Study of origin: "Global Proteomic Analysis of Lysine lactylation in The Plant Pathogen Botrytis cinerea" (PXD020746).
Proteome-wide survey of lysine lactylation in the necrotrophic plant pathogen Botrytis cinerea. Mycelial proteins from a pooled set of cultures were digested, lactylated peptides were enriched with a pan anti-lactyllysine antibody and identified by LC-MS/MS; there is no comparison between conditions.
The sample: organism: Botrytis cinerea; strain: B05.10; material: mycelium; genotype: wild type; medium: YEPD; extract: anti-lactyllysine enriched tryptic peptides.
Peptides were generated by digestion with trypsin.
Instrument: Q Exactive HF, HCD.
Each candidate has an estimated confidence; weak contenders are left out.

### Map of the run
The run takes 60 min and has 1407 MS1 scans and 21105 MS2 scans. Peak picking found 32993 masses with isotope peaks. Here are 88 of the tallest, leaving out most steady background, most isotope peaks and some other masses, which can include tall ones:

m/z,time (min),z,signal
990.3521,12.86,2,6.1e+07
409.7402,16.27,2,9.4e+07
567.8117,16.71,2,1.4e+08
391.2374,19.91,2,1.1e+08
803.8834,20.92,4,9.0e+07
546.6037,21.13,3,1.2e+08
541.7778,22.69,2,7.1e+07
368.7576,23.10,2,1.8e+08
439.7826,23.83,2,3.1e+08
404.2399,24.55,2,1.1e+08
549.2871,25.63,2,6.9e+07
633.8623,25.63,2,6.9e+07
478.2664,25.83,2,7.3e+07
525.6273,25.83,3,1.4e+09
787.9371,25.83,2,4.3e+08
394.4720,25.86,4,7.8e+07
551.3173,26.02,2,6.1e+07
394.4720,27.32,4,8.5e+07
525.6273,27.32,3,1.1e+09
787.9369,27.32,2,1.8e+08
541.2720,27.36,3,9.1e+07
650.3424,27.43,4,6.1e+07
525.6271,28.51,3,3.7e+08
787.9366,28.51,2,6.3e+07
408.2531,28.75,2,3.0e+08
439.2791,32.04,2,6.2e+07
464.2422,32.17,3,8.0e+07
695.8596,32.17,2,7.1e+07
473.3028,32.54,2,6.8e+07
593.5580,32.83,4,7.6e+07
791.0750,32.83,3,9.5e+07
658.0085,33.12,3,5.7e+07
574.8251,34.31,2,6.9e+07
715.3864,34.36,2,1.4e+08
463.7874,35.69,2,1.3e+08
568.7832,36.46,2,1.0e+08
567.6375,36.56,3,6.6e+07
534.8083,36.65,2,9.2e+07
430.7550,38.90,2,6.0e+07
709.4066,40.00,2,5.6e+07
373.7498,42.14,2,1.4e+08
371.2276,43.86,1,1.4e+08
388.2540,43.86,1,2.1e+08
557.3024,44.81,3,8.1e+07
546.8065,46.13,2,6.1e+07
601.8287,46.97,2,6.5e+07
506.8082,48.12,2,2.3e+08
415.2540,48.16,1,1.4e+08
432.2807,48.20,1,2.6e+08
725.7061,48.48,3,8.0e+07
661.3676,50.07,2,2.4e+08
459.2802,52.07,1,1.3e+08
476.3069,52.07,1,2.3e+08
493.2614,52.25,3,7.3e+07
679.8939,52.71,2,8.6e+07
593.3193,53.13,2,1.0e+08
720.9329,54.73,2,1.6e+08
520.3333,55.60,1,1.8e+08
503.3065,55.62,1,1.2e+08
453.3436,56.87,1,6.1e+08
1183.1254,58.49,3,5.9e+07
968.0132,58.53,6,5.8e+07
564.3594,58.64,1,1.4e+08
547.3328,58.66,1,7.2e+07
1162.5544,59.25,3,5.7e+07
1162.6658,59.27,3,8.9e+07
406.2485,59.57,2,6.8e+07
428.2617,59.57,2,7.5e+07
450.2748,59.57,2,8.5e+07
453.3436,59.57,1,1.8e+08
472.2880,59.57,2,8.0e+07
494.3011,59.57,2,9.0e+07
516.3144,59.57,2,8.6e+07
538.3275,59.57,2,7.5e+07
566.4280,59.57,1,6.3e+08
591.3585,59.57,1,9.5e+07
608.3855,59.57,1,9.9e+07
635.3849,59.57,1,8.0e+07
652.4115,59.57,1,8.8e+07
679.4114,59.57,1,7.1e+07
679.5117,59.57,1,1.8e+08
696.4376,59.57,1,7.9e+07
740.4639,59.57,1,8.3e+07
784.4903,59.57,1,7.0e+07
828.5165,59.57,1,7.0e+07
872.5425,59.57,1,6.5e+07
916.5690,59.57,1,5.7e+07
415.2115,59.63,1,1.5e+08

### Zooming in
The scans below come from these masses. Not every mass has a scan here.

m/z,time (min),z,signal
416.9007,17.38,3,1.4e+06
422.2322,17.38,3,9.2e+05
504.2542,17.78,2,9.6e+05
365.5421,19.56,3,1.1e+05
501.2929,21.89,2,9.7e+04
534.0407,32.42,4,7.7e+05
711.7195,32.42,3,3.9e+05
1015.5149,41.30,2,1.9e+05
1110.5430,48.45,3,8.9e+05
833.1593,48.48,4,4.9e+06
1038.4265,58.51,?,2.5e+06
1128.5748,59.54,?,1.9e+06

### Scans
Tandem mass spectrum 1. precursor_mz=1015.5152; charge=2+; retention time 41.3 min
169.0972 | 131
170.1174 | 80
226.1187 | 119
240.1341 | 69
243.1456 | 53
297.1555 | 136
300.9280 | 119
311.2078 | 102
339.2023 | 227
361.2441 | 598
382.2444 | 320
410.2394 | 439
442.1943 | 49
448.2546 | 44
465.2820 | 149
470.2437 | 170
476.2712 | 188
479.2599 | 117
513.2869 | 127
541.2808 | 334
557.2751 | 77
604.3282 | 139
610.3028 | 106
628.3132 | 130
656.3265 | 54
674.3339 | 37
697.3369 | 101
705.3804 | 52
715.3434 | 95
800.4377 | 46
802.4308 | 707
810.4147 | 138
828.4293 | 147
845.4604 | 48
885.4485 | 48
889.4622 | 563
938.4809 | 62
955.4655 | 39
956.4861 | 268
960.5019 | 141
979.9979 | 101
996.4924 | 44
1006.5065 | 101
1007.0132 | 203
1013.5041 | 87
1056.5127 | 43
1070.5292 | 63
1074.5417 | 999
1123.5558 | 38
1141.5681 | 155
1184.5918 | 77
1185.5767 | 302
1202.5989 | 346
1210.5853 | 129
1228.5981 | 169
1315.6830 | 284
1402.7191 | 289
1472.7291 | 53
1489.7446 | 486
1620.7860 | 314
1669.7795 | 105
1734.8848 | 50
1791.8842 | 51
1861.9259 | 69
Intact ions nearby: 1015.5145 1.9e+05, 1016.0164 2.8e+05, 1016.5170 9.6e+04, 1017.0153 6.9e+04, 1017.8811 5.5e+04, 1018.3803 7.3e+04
Fragment ions:
- 169.0972: b2
- 226.1187: internal PAG
- 240.1341: b3
- 297.1555: b4
- 339.2023: internal PAGL
- 361.2441: y2
- 382.2444: a5
- 410.2394: b5
- 442.1943: internal PTQD
- 470.2437: internal PAGLM
- 476.2712: y3
- 513.2869: a6
- 541.2808: b6
- 557.2751: internal PAGLMS
- 604.3282: y4
- 610.3028: b7-H2O
- 628.3132: b7
- 656.3265: internal PTQDK[hydroxyisobutyryl]
- 697.3369: b8-H2O
- 705.3804: y5
- 715.3434: b8
- 800.4377: a9
- 802.4308: y6
- 810.4147: b9-H2O
- 828.4293: b9
- 889.4622: y7
- 938.4809: b10-H2O
- 956.4861: b10
- 960.5019: y8
- 979.9979: y19^2
- 1006.5065: precursor-H2O^2
- 1007.0132: precursor-H2O^2 iso1
- 1013.5041: b11
- 1070.5292: b12
- 1074.5417: y10
- 1123.5558: b13-H2O
- 1141.5681: b13
- 1184.5918: y11-H2O
- 1185.5767: y11-NH3
- 1202.5989: y11
- 1210.5853: b14-H2O
- 1228.5981: b14
- 1315.6830: y12
- 1402.7191: y13
- 1472.7291: y14-NH3
- 1489.7446: y14
- 1620.7860: y15
- 1669.7795: b18
- 1861.9259: y18
Best hit: APAGLMSSLQGGASPTQDK[hydroxyisobutyryl]K
Confidence in the match: probable, 90%

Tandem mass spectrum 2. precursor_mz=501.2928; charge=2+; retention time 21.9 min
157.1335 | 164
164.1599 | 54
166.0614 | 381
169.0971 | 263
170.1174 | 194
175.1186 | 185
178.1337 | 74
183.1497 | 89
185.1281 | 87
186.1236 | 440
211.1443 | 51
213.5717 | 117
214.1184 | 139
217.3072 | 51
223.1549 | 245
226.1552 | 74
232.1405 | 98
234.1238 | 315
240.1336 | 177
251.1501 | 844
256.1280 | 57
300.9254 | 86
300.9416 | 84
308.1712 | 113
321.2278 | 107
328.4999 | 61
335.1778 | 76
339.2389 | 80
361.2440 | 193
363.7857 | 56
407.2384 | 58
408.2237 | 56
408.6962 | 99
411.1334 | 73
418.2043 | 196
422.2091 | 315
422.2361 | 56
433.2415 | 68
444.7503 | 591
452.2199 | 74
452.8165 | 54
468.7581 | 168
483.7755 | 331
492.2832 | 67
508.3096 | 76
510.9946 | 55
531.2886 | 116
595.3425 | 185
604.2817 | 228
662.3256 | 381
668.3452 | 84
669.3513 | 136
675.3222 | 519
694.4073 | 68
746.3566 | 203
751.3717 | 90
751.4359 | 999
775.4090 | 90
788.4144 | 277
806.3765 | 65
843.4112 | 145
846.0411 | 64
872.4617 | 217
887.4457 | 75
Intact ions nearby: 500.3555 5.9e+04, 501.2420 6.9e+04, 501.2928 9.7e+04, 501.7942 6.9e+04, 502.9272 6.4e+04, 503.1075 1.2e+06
Fragment ions:
- 223.1549: a2
- 251.1501: b2
- 308.1712: b3
- 361.2440: y2
- 407.2384: b4
- 444.7503: y7^2
- 492.2832: precursor-H2O^2
- 508.3096: y3
- 595.3425: y4
- 694.4073: y5
- 751.4359: y6
Best hit: LHGVSFK[hydroxyisobutyryl]K
Confidence in the match: likely, 80%
Alternatives: LHGVSFKK[hydroxyisobutyryl] [unlikely, 10%]

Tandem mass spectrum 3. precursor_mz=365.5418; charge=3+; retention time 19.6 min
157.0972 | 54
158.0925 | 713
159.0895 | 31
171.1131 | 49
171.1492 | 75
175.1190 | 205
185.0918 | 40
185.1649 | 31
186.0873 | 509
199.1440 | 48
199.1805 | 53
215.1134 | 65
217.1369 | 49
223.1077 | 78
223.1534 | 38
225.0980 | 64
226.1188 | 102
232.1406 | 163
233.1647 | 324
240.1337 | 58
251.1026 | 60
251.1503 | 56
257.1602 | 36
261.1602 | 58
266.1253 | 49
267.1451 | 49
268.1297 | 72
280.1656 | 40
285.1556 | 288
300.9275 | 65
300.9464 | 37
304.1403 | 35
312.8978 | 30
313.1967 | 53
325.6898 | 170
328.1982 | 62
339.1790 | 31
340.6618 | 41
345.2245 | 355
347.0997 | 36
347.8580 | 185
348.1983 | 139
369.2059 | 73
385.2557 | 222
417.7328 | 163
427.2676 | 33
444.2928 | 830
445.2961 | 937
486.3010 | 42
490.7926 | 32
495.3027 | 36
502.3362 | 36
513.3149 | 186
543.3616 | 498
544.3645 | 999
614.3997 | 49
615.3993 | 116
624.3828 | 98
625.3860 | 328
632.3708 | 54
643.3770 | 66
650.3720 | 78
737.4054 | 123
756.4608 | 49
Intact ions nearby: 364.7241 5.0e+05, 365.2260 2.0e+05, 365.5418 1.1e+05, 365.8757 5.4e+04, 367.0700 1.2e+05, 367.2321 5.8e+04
Fragment ions:
- 158.0925: y1-NH3
- 175.1190: y1
- 233.1647: a2
- 257.1602: y4^2
- 261.1602: b2
- 325.6898: y5^2
- 369.2059: y6^2
- 385.2557: y3
- 417.7328: y7^2
- 495.3027: y4-H2O
- 513.3149: y4
- 650.3720: y5
- 737.4054: y6
Best hit: FLPSHQPIR
Confidence in the match: confident, 99%

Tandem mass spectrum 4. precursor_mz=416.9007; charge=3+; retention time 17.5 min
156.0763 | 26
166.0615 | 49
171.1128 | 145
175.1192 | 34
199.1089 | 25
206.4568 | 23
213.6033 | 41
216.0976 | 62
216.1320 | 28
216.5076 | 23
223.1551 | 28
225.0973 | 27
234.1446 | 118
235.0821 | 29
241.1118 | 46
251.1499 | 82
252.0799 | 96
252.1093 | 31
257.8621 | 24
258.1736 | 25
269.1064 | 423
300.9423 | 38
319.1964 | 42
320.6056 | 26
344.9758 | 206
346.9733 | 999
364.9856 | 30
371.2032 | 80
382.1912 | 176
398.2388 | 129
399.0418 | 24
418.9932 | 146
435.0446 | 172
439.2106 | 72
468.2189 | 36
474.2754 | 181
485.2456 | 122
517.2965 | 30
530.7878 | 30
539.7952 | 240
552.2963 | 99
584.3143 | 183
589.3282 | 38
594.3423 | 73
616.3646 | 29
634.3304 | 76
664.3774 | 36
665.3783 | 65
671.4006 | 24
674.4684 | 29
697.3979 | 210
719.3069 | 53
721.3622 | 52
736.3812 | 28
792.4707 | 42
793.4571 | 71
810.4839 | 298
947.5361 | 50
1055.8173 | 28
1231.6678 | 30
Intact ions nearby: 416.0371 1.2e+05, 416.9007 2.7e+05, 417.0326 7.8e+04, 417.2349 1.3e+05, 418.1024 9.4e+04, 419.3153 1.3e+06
Fragment ions:
- 171.1128: b2
- 216.1320: y2-H2O
- 234.1446: y2
- 371.2032: y3
- 382.1912: internal MHL
- 439.2106: b4
- 468.2189: y4-NH3
- 474.2754: y8^2
- 485.2456: y4
- 530.7878: y9-H2O^2
- 539.7952: y9^2
- 552.2963: b5
- 584.3143: y5
- 589.3282: y10^2
- 665.3783: b6
- 697.3979: y6
- 792.4707: y7-H2O
- 793.4571: y7-NH3
- 810.4839: y7
- 947.5361: y8
Best hit: AVMHLLVNHSK
Confidence in the match: confident, 99%

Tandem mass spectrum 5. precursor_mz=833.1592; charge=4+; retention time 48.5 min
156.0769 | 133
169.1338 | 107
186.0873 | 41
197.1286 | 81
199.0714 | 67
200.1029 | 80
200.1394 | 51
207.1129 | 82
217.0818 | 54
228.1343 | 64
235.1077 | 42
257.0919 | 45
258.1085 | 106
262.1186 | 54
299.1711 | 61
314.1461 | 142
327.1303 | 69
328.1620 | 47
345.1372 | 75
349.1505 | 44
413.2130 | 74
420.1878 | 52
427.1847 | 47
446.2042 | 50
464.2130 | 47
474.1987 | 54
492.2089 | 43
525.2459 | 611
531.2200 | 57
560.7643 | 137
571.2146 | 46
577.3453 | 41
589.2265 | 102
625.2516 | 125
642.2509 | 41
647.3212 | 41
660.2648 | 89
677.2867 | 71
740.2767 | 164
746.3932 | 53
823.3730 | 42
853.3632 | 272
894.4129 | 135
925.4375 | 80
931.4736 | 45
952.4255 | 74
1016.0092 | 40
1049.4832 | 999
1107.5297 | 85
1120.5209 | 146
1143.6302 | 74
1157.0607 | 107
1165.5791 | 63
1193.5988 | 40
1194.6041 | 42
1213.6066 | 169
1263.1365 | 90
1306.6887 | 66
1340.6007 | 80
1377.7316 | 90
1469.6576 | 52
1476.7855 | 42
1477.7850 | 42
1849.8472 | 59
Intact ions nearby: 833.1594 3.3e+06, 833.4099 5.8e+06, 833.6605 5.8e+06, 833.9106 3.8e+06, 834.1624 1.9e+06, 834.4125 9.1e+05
Fragment ions:
- 156.0769: y1
- 169.1338: internal PV-CO
- 186.0873: internal NA
- 197.1286: internal PV
- 199.0714: internal ES-H2O
- 200.1029: internal AQ
- 200.1394: internal QV-CO
- 207.1129: internal SF-CO
- 217.0818: internal ES
- 228.1343: internal QV
- 235.1077: internal SF
- 258.1085: b3
- 262.1186: internal FN
- 299.1711: internal AQV
- 314.1461: internal NAQ
- 327.1303: b4-H2O
- 328.1620: y3
- 345.1372: b4
- 349.1505: internal SFN
- 413.2130: internal NAQV
- 420.1878: internal SFNA
- 427.1847: y7^2
- 464.2130: a5
- 474.1987: b5-H2O
- 492.2089: b5
- 525.2459: y9^2
- 560.7643: y10^2
- 589.2265: b6-NH3
- 625.2516: y5
- 660.2648: b7-NH3
- 677.2867: b7
- 740.2767: y6
- 853.3632: y7
- 925.4375: y18^2
- 931.4736: b18^2
- 952.4255: y8
- 1049.4832: y9
- 1107.5297: y21^2
- 1120.5209: y10
- 1157.0607: y22^2
- 1213.6066: y23^2
- 1263.1365: y24^2
- 1340.6007: y12
Best hit: GAESFNAQVIVLNHPGQVGAGYAPVLDC[Carbamidomethyl]HTAH
Confidence in the match: confident, 99%

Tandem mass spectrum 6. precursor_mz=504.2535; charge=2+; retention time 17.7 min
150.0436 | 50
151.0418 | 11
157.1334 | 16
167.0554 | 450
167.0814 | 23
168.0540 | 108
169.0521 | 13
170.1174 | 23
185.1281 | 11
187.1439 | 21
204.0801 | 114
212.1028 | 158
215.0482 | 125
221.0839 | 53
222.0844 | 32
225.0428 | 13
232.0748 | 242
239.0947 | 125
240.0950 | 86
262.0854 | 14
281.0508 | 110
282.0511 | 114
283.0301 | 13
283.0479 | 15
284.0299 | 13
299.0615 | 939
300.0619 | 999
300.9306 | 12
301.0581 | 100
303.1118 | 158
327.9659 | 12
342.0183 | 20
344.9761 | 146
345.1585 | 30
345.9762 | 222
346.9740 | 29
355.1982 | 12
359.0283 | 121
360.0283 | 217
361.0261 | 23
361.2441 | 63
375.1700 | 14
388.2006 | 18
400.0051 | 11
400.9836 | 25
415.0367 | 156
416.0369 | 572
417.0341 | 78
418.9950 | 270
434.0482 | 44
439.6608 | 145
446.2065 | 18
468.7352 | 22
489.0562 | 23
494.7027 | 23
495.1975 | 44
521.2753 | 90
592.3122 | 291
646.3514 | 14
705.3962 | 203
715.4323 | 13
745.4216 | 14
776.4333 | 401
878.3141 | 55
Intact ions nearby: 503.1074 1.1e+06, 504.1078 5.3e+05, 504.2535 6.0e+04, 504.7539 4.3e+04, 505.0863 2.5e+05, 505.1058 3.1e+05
Fragment ions:
- 204.0801: a2
- 232.0748: b2
- 303.1118: b3
- 345.1585: internal C[Carbamidomethyl]AI
- 361.2441: y2
- 446.2065: internal AC[Carbamidomethyl]K[hydroxyisobutyryl]
- 468.7352: y7^2
- 521.2753: y3
- 592.3122: y4
- 705.3962: y5
- 776.4333: y6
Best hit: AC[Carbamidomethyl]AIAC[Carbamidomethyl]K[hydroxyisobutyryl]K
Confidence in the match: likely, 75%
Alternatives: AC[Carbamidomethyl]AIAC[Carbamidomethyl]KK[hydroxyisobutyryl] [unlikely, 15%]

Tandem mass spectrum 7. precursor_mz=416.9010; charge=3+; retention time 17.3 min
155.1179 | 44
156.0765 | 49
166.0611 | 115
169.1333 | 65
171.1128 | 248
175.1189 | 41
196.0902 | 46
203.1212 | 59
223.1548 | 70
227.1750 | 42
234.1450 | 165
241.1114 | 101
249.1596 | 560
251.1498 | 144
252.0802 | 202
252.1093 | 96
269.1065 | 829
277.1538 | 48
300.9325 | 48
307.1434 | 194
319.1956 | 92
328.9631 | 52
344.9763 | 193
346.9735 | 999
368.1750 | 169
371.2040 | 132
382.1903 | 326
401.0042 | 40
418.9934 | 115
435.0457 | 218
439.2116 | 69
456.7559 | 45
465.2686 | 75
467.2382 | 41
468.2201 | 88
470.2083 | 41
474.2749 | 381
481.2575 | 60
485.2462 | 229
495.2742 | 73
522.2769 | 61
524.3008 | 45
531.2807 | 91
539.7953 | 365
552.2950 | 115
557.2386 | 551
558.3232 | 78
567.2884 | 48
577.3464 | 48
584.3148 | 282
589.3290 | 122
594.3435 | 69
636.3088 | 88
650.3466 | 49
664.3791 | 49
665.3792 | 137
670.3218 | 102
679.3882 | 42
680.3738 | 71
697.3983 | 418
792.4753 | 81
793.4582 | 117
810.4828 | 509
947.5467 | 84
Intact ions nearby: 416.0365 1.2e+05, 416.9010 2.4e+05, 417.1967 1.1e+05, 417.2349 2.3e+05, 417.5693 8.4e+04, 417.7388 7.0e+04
Same precursor as scan 4 and at about the same time. Shared peaks include that scan's y4, y5, y6, y7, y8, y8^2, y9^2 and y10^2.
Fragment ions:
- 171.1128: b2
- 234.1450: y2
- 368.1750: internal VMH
- 371.2040: y3
- 382.1903: internal MHL
- 439.2116: b4
- 465.2686: y8-H2O^2
- 467.2382: y4-H2O
- 468.2201: y4-NH3
- 474.2749: y8^2
- 481.2575: internal VMHL
- 485.2462: y4
- 495.2742: internal MHLL
- 524.3008: a5
- 531.2807: y9-NH3^2
- 539.7953: y9^2
- 552.2950: b5
- 567.2884: y5-NH3
- 584.3148: y5
- 589.3290: y10^2
- 665.3792: b6
- 679.3882: y6-H2O
- 680.3738: y6-NH3
- 697.3983: y6
- 792.4753: y7-H2O
- 793.4582: y7-NH3
- 810.4828: y7
- 947.5467: y8
Best hit: AVMHLLVNHSK
Confidence in the match: confident, 99%

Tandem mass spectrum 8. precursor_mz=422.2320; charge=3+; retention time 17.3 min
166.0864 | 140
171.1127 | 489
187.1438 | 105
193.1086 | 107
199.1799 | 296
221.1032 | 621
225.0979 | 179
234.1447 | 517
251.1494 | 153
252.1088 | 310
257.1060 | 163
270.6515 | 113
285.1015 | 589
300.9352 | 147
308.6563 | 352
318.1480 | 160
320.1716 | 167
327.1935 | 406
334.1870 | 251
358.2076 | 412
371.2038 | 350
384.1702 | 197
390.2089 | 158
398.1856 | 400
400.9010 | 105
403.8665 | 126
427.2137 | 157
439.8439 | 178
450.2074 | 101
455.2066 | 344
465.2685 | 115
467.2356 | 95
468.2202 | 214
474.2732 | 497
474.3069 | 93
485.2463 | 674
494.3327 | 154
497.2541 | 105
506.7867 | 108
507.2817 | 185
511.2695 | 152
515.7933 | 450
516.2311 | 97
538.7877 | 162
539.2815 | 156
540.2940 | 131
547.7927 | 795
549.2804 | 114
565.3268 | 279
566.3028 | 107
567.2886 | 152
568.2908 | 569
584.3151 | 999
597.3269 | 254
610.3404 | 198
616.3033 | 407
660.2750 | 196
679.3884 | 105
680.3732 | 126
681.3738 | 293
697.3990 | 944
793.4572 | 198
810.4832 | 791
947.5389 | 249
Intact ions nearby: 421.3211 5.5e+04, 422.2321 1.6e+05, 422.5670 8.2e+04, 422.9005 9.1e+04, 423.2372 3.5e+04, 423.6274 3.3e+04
Against scan 7, this peptide measures about 15.99 Da heavier. Recurring here: scan 7's y2, y3, y4, y5, y6, y7, y8 and y8^2. Moved by the same mass, divided by the ion's charge: scan 7's b4 to 455.2066, b5 to 568.2908, b6 to 681.3738, y9^2 to 547.7927, y10^2 to 597.3269.
Fragment ions:
- 171.1127: b2
- 225.0979: internal HS
- 234.1447: y2
- 251.1494: internal HL
- 252.1088: internal NH
- 257.1060: internal M[Oxidation]H-CO
- 285.1015: internal M[Oxidation]H
- 318.1480: b3
- 371.2038: y3
- 384.1702: internal VM[Oxidation]H
- 398.1856: internal M[Oxidation]HL
- 400.9010: precursor-CH4SO^3
- 427.2137: a4
- 455.2066: b4
- 465.2685: y8-H2O^2
- 467.2356: y4-H2O
- 468.2202: y4-NH3
- 474.2732: y8^2
- 485.2463: y4
- 497.2541: internal VM[Oxidation]HL
- 511.2695: internal M[Oxidation]HLL
- 515.7933: y9-CH4SO^2
- 538.7877: y9-H2O^2
- 539.2815: y9-NH3^2
- 540.2940: a5
- 547.7927: y9^2
- 565.3268: y10-CH4SO^2
- 566.3028: y5-H2O
- 567.2886: y5-NH3
- 568.2908: b5
- 584.3151: y5
- 597.3269: y10^2
- 679.3884: y6-H2O
- 680.3732: y6-NH3
- 681.3738: b6
- 697.3990: y6
- 793.4572: y7-NH3
- 810.4832: y7
- 947.5389: y8
Best hit: AVM[Oxidation]HLLVNHSK
Confidence in the match: confident, 99%

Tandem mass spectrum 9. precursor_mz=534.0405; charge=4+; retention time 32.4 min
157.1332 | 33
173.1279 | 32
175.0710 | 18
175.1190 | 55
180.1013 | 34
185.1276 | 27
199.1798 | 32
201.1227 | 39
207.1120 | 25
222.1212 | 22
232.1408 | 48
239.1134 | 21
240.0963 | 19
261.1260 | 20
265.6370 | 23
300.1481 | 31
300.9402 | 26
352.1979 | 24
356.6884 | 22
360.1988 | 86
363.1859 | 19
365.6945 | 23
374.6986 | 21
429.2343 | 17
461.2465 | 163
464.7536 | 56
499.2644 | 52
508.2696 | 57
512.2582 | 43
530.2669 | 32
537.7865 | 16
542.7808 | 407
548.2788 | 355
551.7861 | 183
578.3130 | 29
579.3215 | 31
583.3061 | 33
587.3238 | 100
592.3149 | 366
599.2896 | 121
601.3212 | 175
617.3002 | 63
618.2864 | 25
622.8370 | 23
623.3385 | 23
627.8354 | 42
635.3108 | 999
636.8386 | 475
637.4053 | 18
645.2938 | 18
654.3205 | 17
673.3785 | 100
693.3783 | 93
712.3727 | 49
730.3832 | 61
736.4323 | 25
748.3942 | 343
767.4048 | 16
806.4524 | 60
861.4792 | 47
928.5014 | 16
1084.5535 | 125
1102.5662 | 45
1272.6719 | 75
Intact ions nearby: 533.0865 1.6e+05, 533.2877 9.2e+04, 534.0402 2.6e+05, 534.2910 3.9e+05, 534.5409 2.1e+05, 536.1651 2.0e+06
Fragment ions:
- 157.1332: internal AI-CO
- 173.1279: internal LS-CO
- 175.0710: internal SS
- 175.1190: y1
- 185.1276: internal AI
- 201.1227: internal LS
- 222.1212: y4-H2O^2
- 232.1408: y2
- 239.1134: internal TH
- 265.6370: y5-H2O^2
- 352.1979: b3
- 360.1988: y3
- 365.6945: y7-H2O^2
- 374.6986: y7^2
- 429.2343: b8^2
- 461.2465: y4
- 464.7536: b9^2
- 499.2644: b10-H2O^2
- 508.2696: b10^2
- 530.2669: y5-H2O
- 542.7808: b11-H2O^2
- 548.2788: y5
- 551.7861: b11^2
- 592.3149: b12-H2O^2
- 601.3212: b12^2
- 617.3002: y6-H2O
- 618.2864: y6-NH3
- 627.8354: b13-H2O^2
- 635.3108: y6
- 636.8386: b13^2
- 673.3785: b6
- 693.3783: b14^2
- 730.3832: y7-H2O
- 748.3942: y7
- 861.4792: y8
- 928.5014: b9
- 1084.5535: b11-H2O
- 1102.5662: b11
- 1272.6719: b13
Best hit: LTHLHAPSASSVAILSSTQGR
Confidence in the match: confident, 99%

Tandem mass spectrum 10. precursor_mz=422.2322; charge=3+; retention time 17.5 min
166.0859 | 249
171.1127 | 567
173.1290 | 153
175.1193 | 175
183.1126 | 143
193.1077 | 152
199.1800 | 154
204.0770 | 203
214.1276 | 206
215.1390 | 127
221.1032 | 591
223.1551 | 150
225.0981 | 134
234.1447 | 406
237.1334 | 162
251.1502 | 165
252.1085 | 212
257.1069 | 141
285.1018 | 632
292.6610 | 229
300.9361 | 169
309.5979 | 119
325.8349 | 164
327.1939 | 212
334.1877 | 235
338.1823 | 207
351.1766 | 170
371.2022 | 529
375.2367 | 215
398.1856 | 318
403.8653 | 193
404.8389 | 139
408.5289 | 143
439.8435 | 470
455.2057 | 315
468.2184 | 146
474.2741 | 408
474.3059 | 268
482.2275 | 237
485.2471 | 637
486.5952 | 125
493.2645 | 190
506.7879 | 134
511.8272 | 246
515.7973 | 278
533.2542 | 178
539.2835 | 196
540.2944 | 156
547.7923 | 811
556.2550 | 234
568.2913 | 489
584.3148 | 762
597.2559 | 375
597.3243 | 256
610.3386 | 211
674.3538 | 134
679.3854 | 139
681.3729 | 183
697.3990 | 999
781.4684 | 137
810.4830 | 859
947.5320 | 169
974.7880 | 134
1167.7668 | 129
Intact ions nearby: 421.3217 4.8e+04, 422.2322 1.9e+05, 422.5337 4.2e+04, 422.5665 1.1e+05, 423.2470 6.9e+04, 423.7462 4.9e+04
Same precursor as scan 8 and at about the same time. The peaks in common include scan 8's y3, y4, y5, y6, y7, y8^2, y9^2 and y10^2.
Fragment ions:
- 171.1127: b2
- 223.1551: internal HL-CO
- 225.0981: internal HS
- 234.1447: y2
- 251.1502: internal HL
- 252.1085: internal NH
- 257.1069: internal M[Oxidation]H-CO
- 285.1018: internal M[Oxidation]H
- 292.6610: y5^2
- 351.1766: internal VNH
- 371.2022: y3
- 398.1856: internal M[Oxidation]HL
- 455.2057: b4
- 468.2184: y4-NH3
- 474.2741: y8^2
- 485.2471: y4
- 539.2835: y9-NH3^2
- 540.2944: a5
- 547.7923: y9^2
- 568.2913: b5
- 584.3148: y5
- 597.3243: y10^2
- 679.3854: y6-H2O
- 681.3729: b6
- 697.3990: y6
- 810.4830: y7
Best hit: AVM[Oxidation]HLLVNHSK
Confidence in the match: confident, 99%

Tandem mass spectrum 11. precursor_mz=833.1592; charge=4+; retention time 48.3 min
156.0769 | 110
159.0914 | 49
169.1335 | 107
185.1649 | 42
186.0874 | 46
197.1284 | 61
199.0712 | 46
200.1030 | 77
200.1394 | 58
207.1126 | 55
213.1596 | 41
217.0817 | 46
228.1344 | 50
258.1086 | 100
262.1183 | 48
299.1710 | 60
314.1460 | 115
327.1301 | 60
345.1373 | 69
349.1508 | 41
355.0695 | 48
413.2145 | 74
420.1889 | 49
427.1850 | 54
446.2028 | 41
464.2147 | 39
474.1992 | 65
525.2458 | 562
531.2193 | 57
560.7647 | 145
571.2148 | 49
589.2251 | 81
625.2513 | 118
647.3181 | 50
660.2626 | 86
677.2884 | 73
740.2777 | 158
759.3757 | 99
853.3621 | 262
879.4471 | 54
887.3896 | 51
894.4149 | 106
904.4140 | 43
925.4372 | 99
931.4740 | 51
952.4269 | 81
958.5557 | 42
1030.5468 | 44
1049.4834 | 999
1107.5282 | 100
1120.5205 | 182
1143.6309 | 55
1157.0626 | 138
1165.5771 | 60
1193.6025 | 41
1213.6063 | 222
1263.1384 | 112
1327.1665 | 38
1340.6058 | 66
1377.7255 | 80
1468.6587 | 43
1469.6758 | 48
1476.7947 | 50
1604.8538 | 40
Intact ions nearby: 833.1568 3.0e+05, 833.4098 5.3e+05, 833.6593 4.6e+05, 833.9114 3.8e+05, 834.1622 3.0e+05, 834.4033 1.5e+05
Same precursor as scan 5 and at about the same time. Recurring here: that scan's y10, y10^2, y12, y18^2, y21^2, y22^2, y23^2 and y24^2.
Fragment ions:
- 156.0769: y1
- 169.1335: internal PV-CO
- 185.1649: internal VI-CO
- 186.0874: internal NA
- 197.1284: internal PV
- 199.0712: internal ES-H2O
- 200.1030: internal AQ
- 200.1394: internal QV-CO
- 213.1596: internal VI
- 217.0817: internal ES
- 228.1344: internal QV
- 258.1086: b3
- 262.1183: internal FN
- 299.1710: internal AQV
- 314.1460: internal NAQ
- 327.1301: b4-H2O
- 345.1373: b4
- 349.1508: internal SFN
- 413.2145: internal NAQV
- 420.1889: internal SFNA
- 427.1850: y7^2
- 474.1992: b5-H2O
- 525.2458: y9^2
- 560.7647: y10^2
- 589.2251: b6-NH3
- 625.2513: y5
- 660.2626: b7-NH3
- 677.2884: b7
- 740.2777: y6
- 853.3621: y7
- 887.3896: b9-NH3
- 904.4140: b9
- 925.4372: y18^2
- 931.4740: b18^2
- 952.4269: y8
- 1049.4834: y9
- 1107.5282: y21^2
- 1120.5205: y10
- 1157.0626: y22^2
- 1213.6063: y23^2
- 1263.1384: y24^2
- 1327.1665: y25^2
- 1340.6058: y12
- 1468.6587: y14
Best hit: GAESFNAQVIVLNHPGQVGAGYAPVLDC[Carbamidomethyl]HTAH
Confidence in the match: confident, 99%

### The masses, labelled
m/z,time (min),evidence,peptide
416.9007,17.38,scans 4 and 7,AVMHLLVNHSK
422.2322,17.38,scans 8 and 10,AVM[Oxidation]HLLVNHSK
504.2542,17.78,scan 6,AC[Carbamidomethyl]AIAC[Carbamidomethyl]K[hydroxyisobutyryl]K (site uncertain)
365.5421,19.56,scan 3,FLPSHQPIR
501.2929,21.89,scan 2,LHGVSFK[hydroxyisobutyryl]K (site uncertain)
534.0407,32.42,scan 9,LTHLHAPSASSVAILSSTQGR
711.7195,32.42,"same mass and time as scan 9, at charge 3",LTHLHAPSASSVAILSSTQGR
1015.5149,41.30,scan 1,APAGLMSSLQGGASPTQDK[hydroxyisobutyryl]K
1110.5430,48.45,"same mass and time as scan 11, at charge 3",GAESFNAQVIVLNHPGQVGAGYAPVLDC[Carbamidomethyl]HTAH
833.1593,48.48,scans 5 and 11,GAESFNAQVIVLNHPGQVGAGYAPVLDC[Carbamidomethyl]HTAH
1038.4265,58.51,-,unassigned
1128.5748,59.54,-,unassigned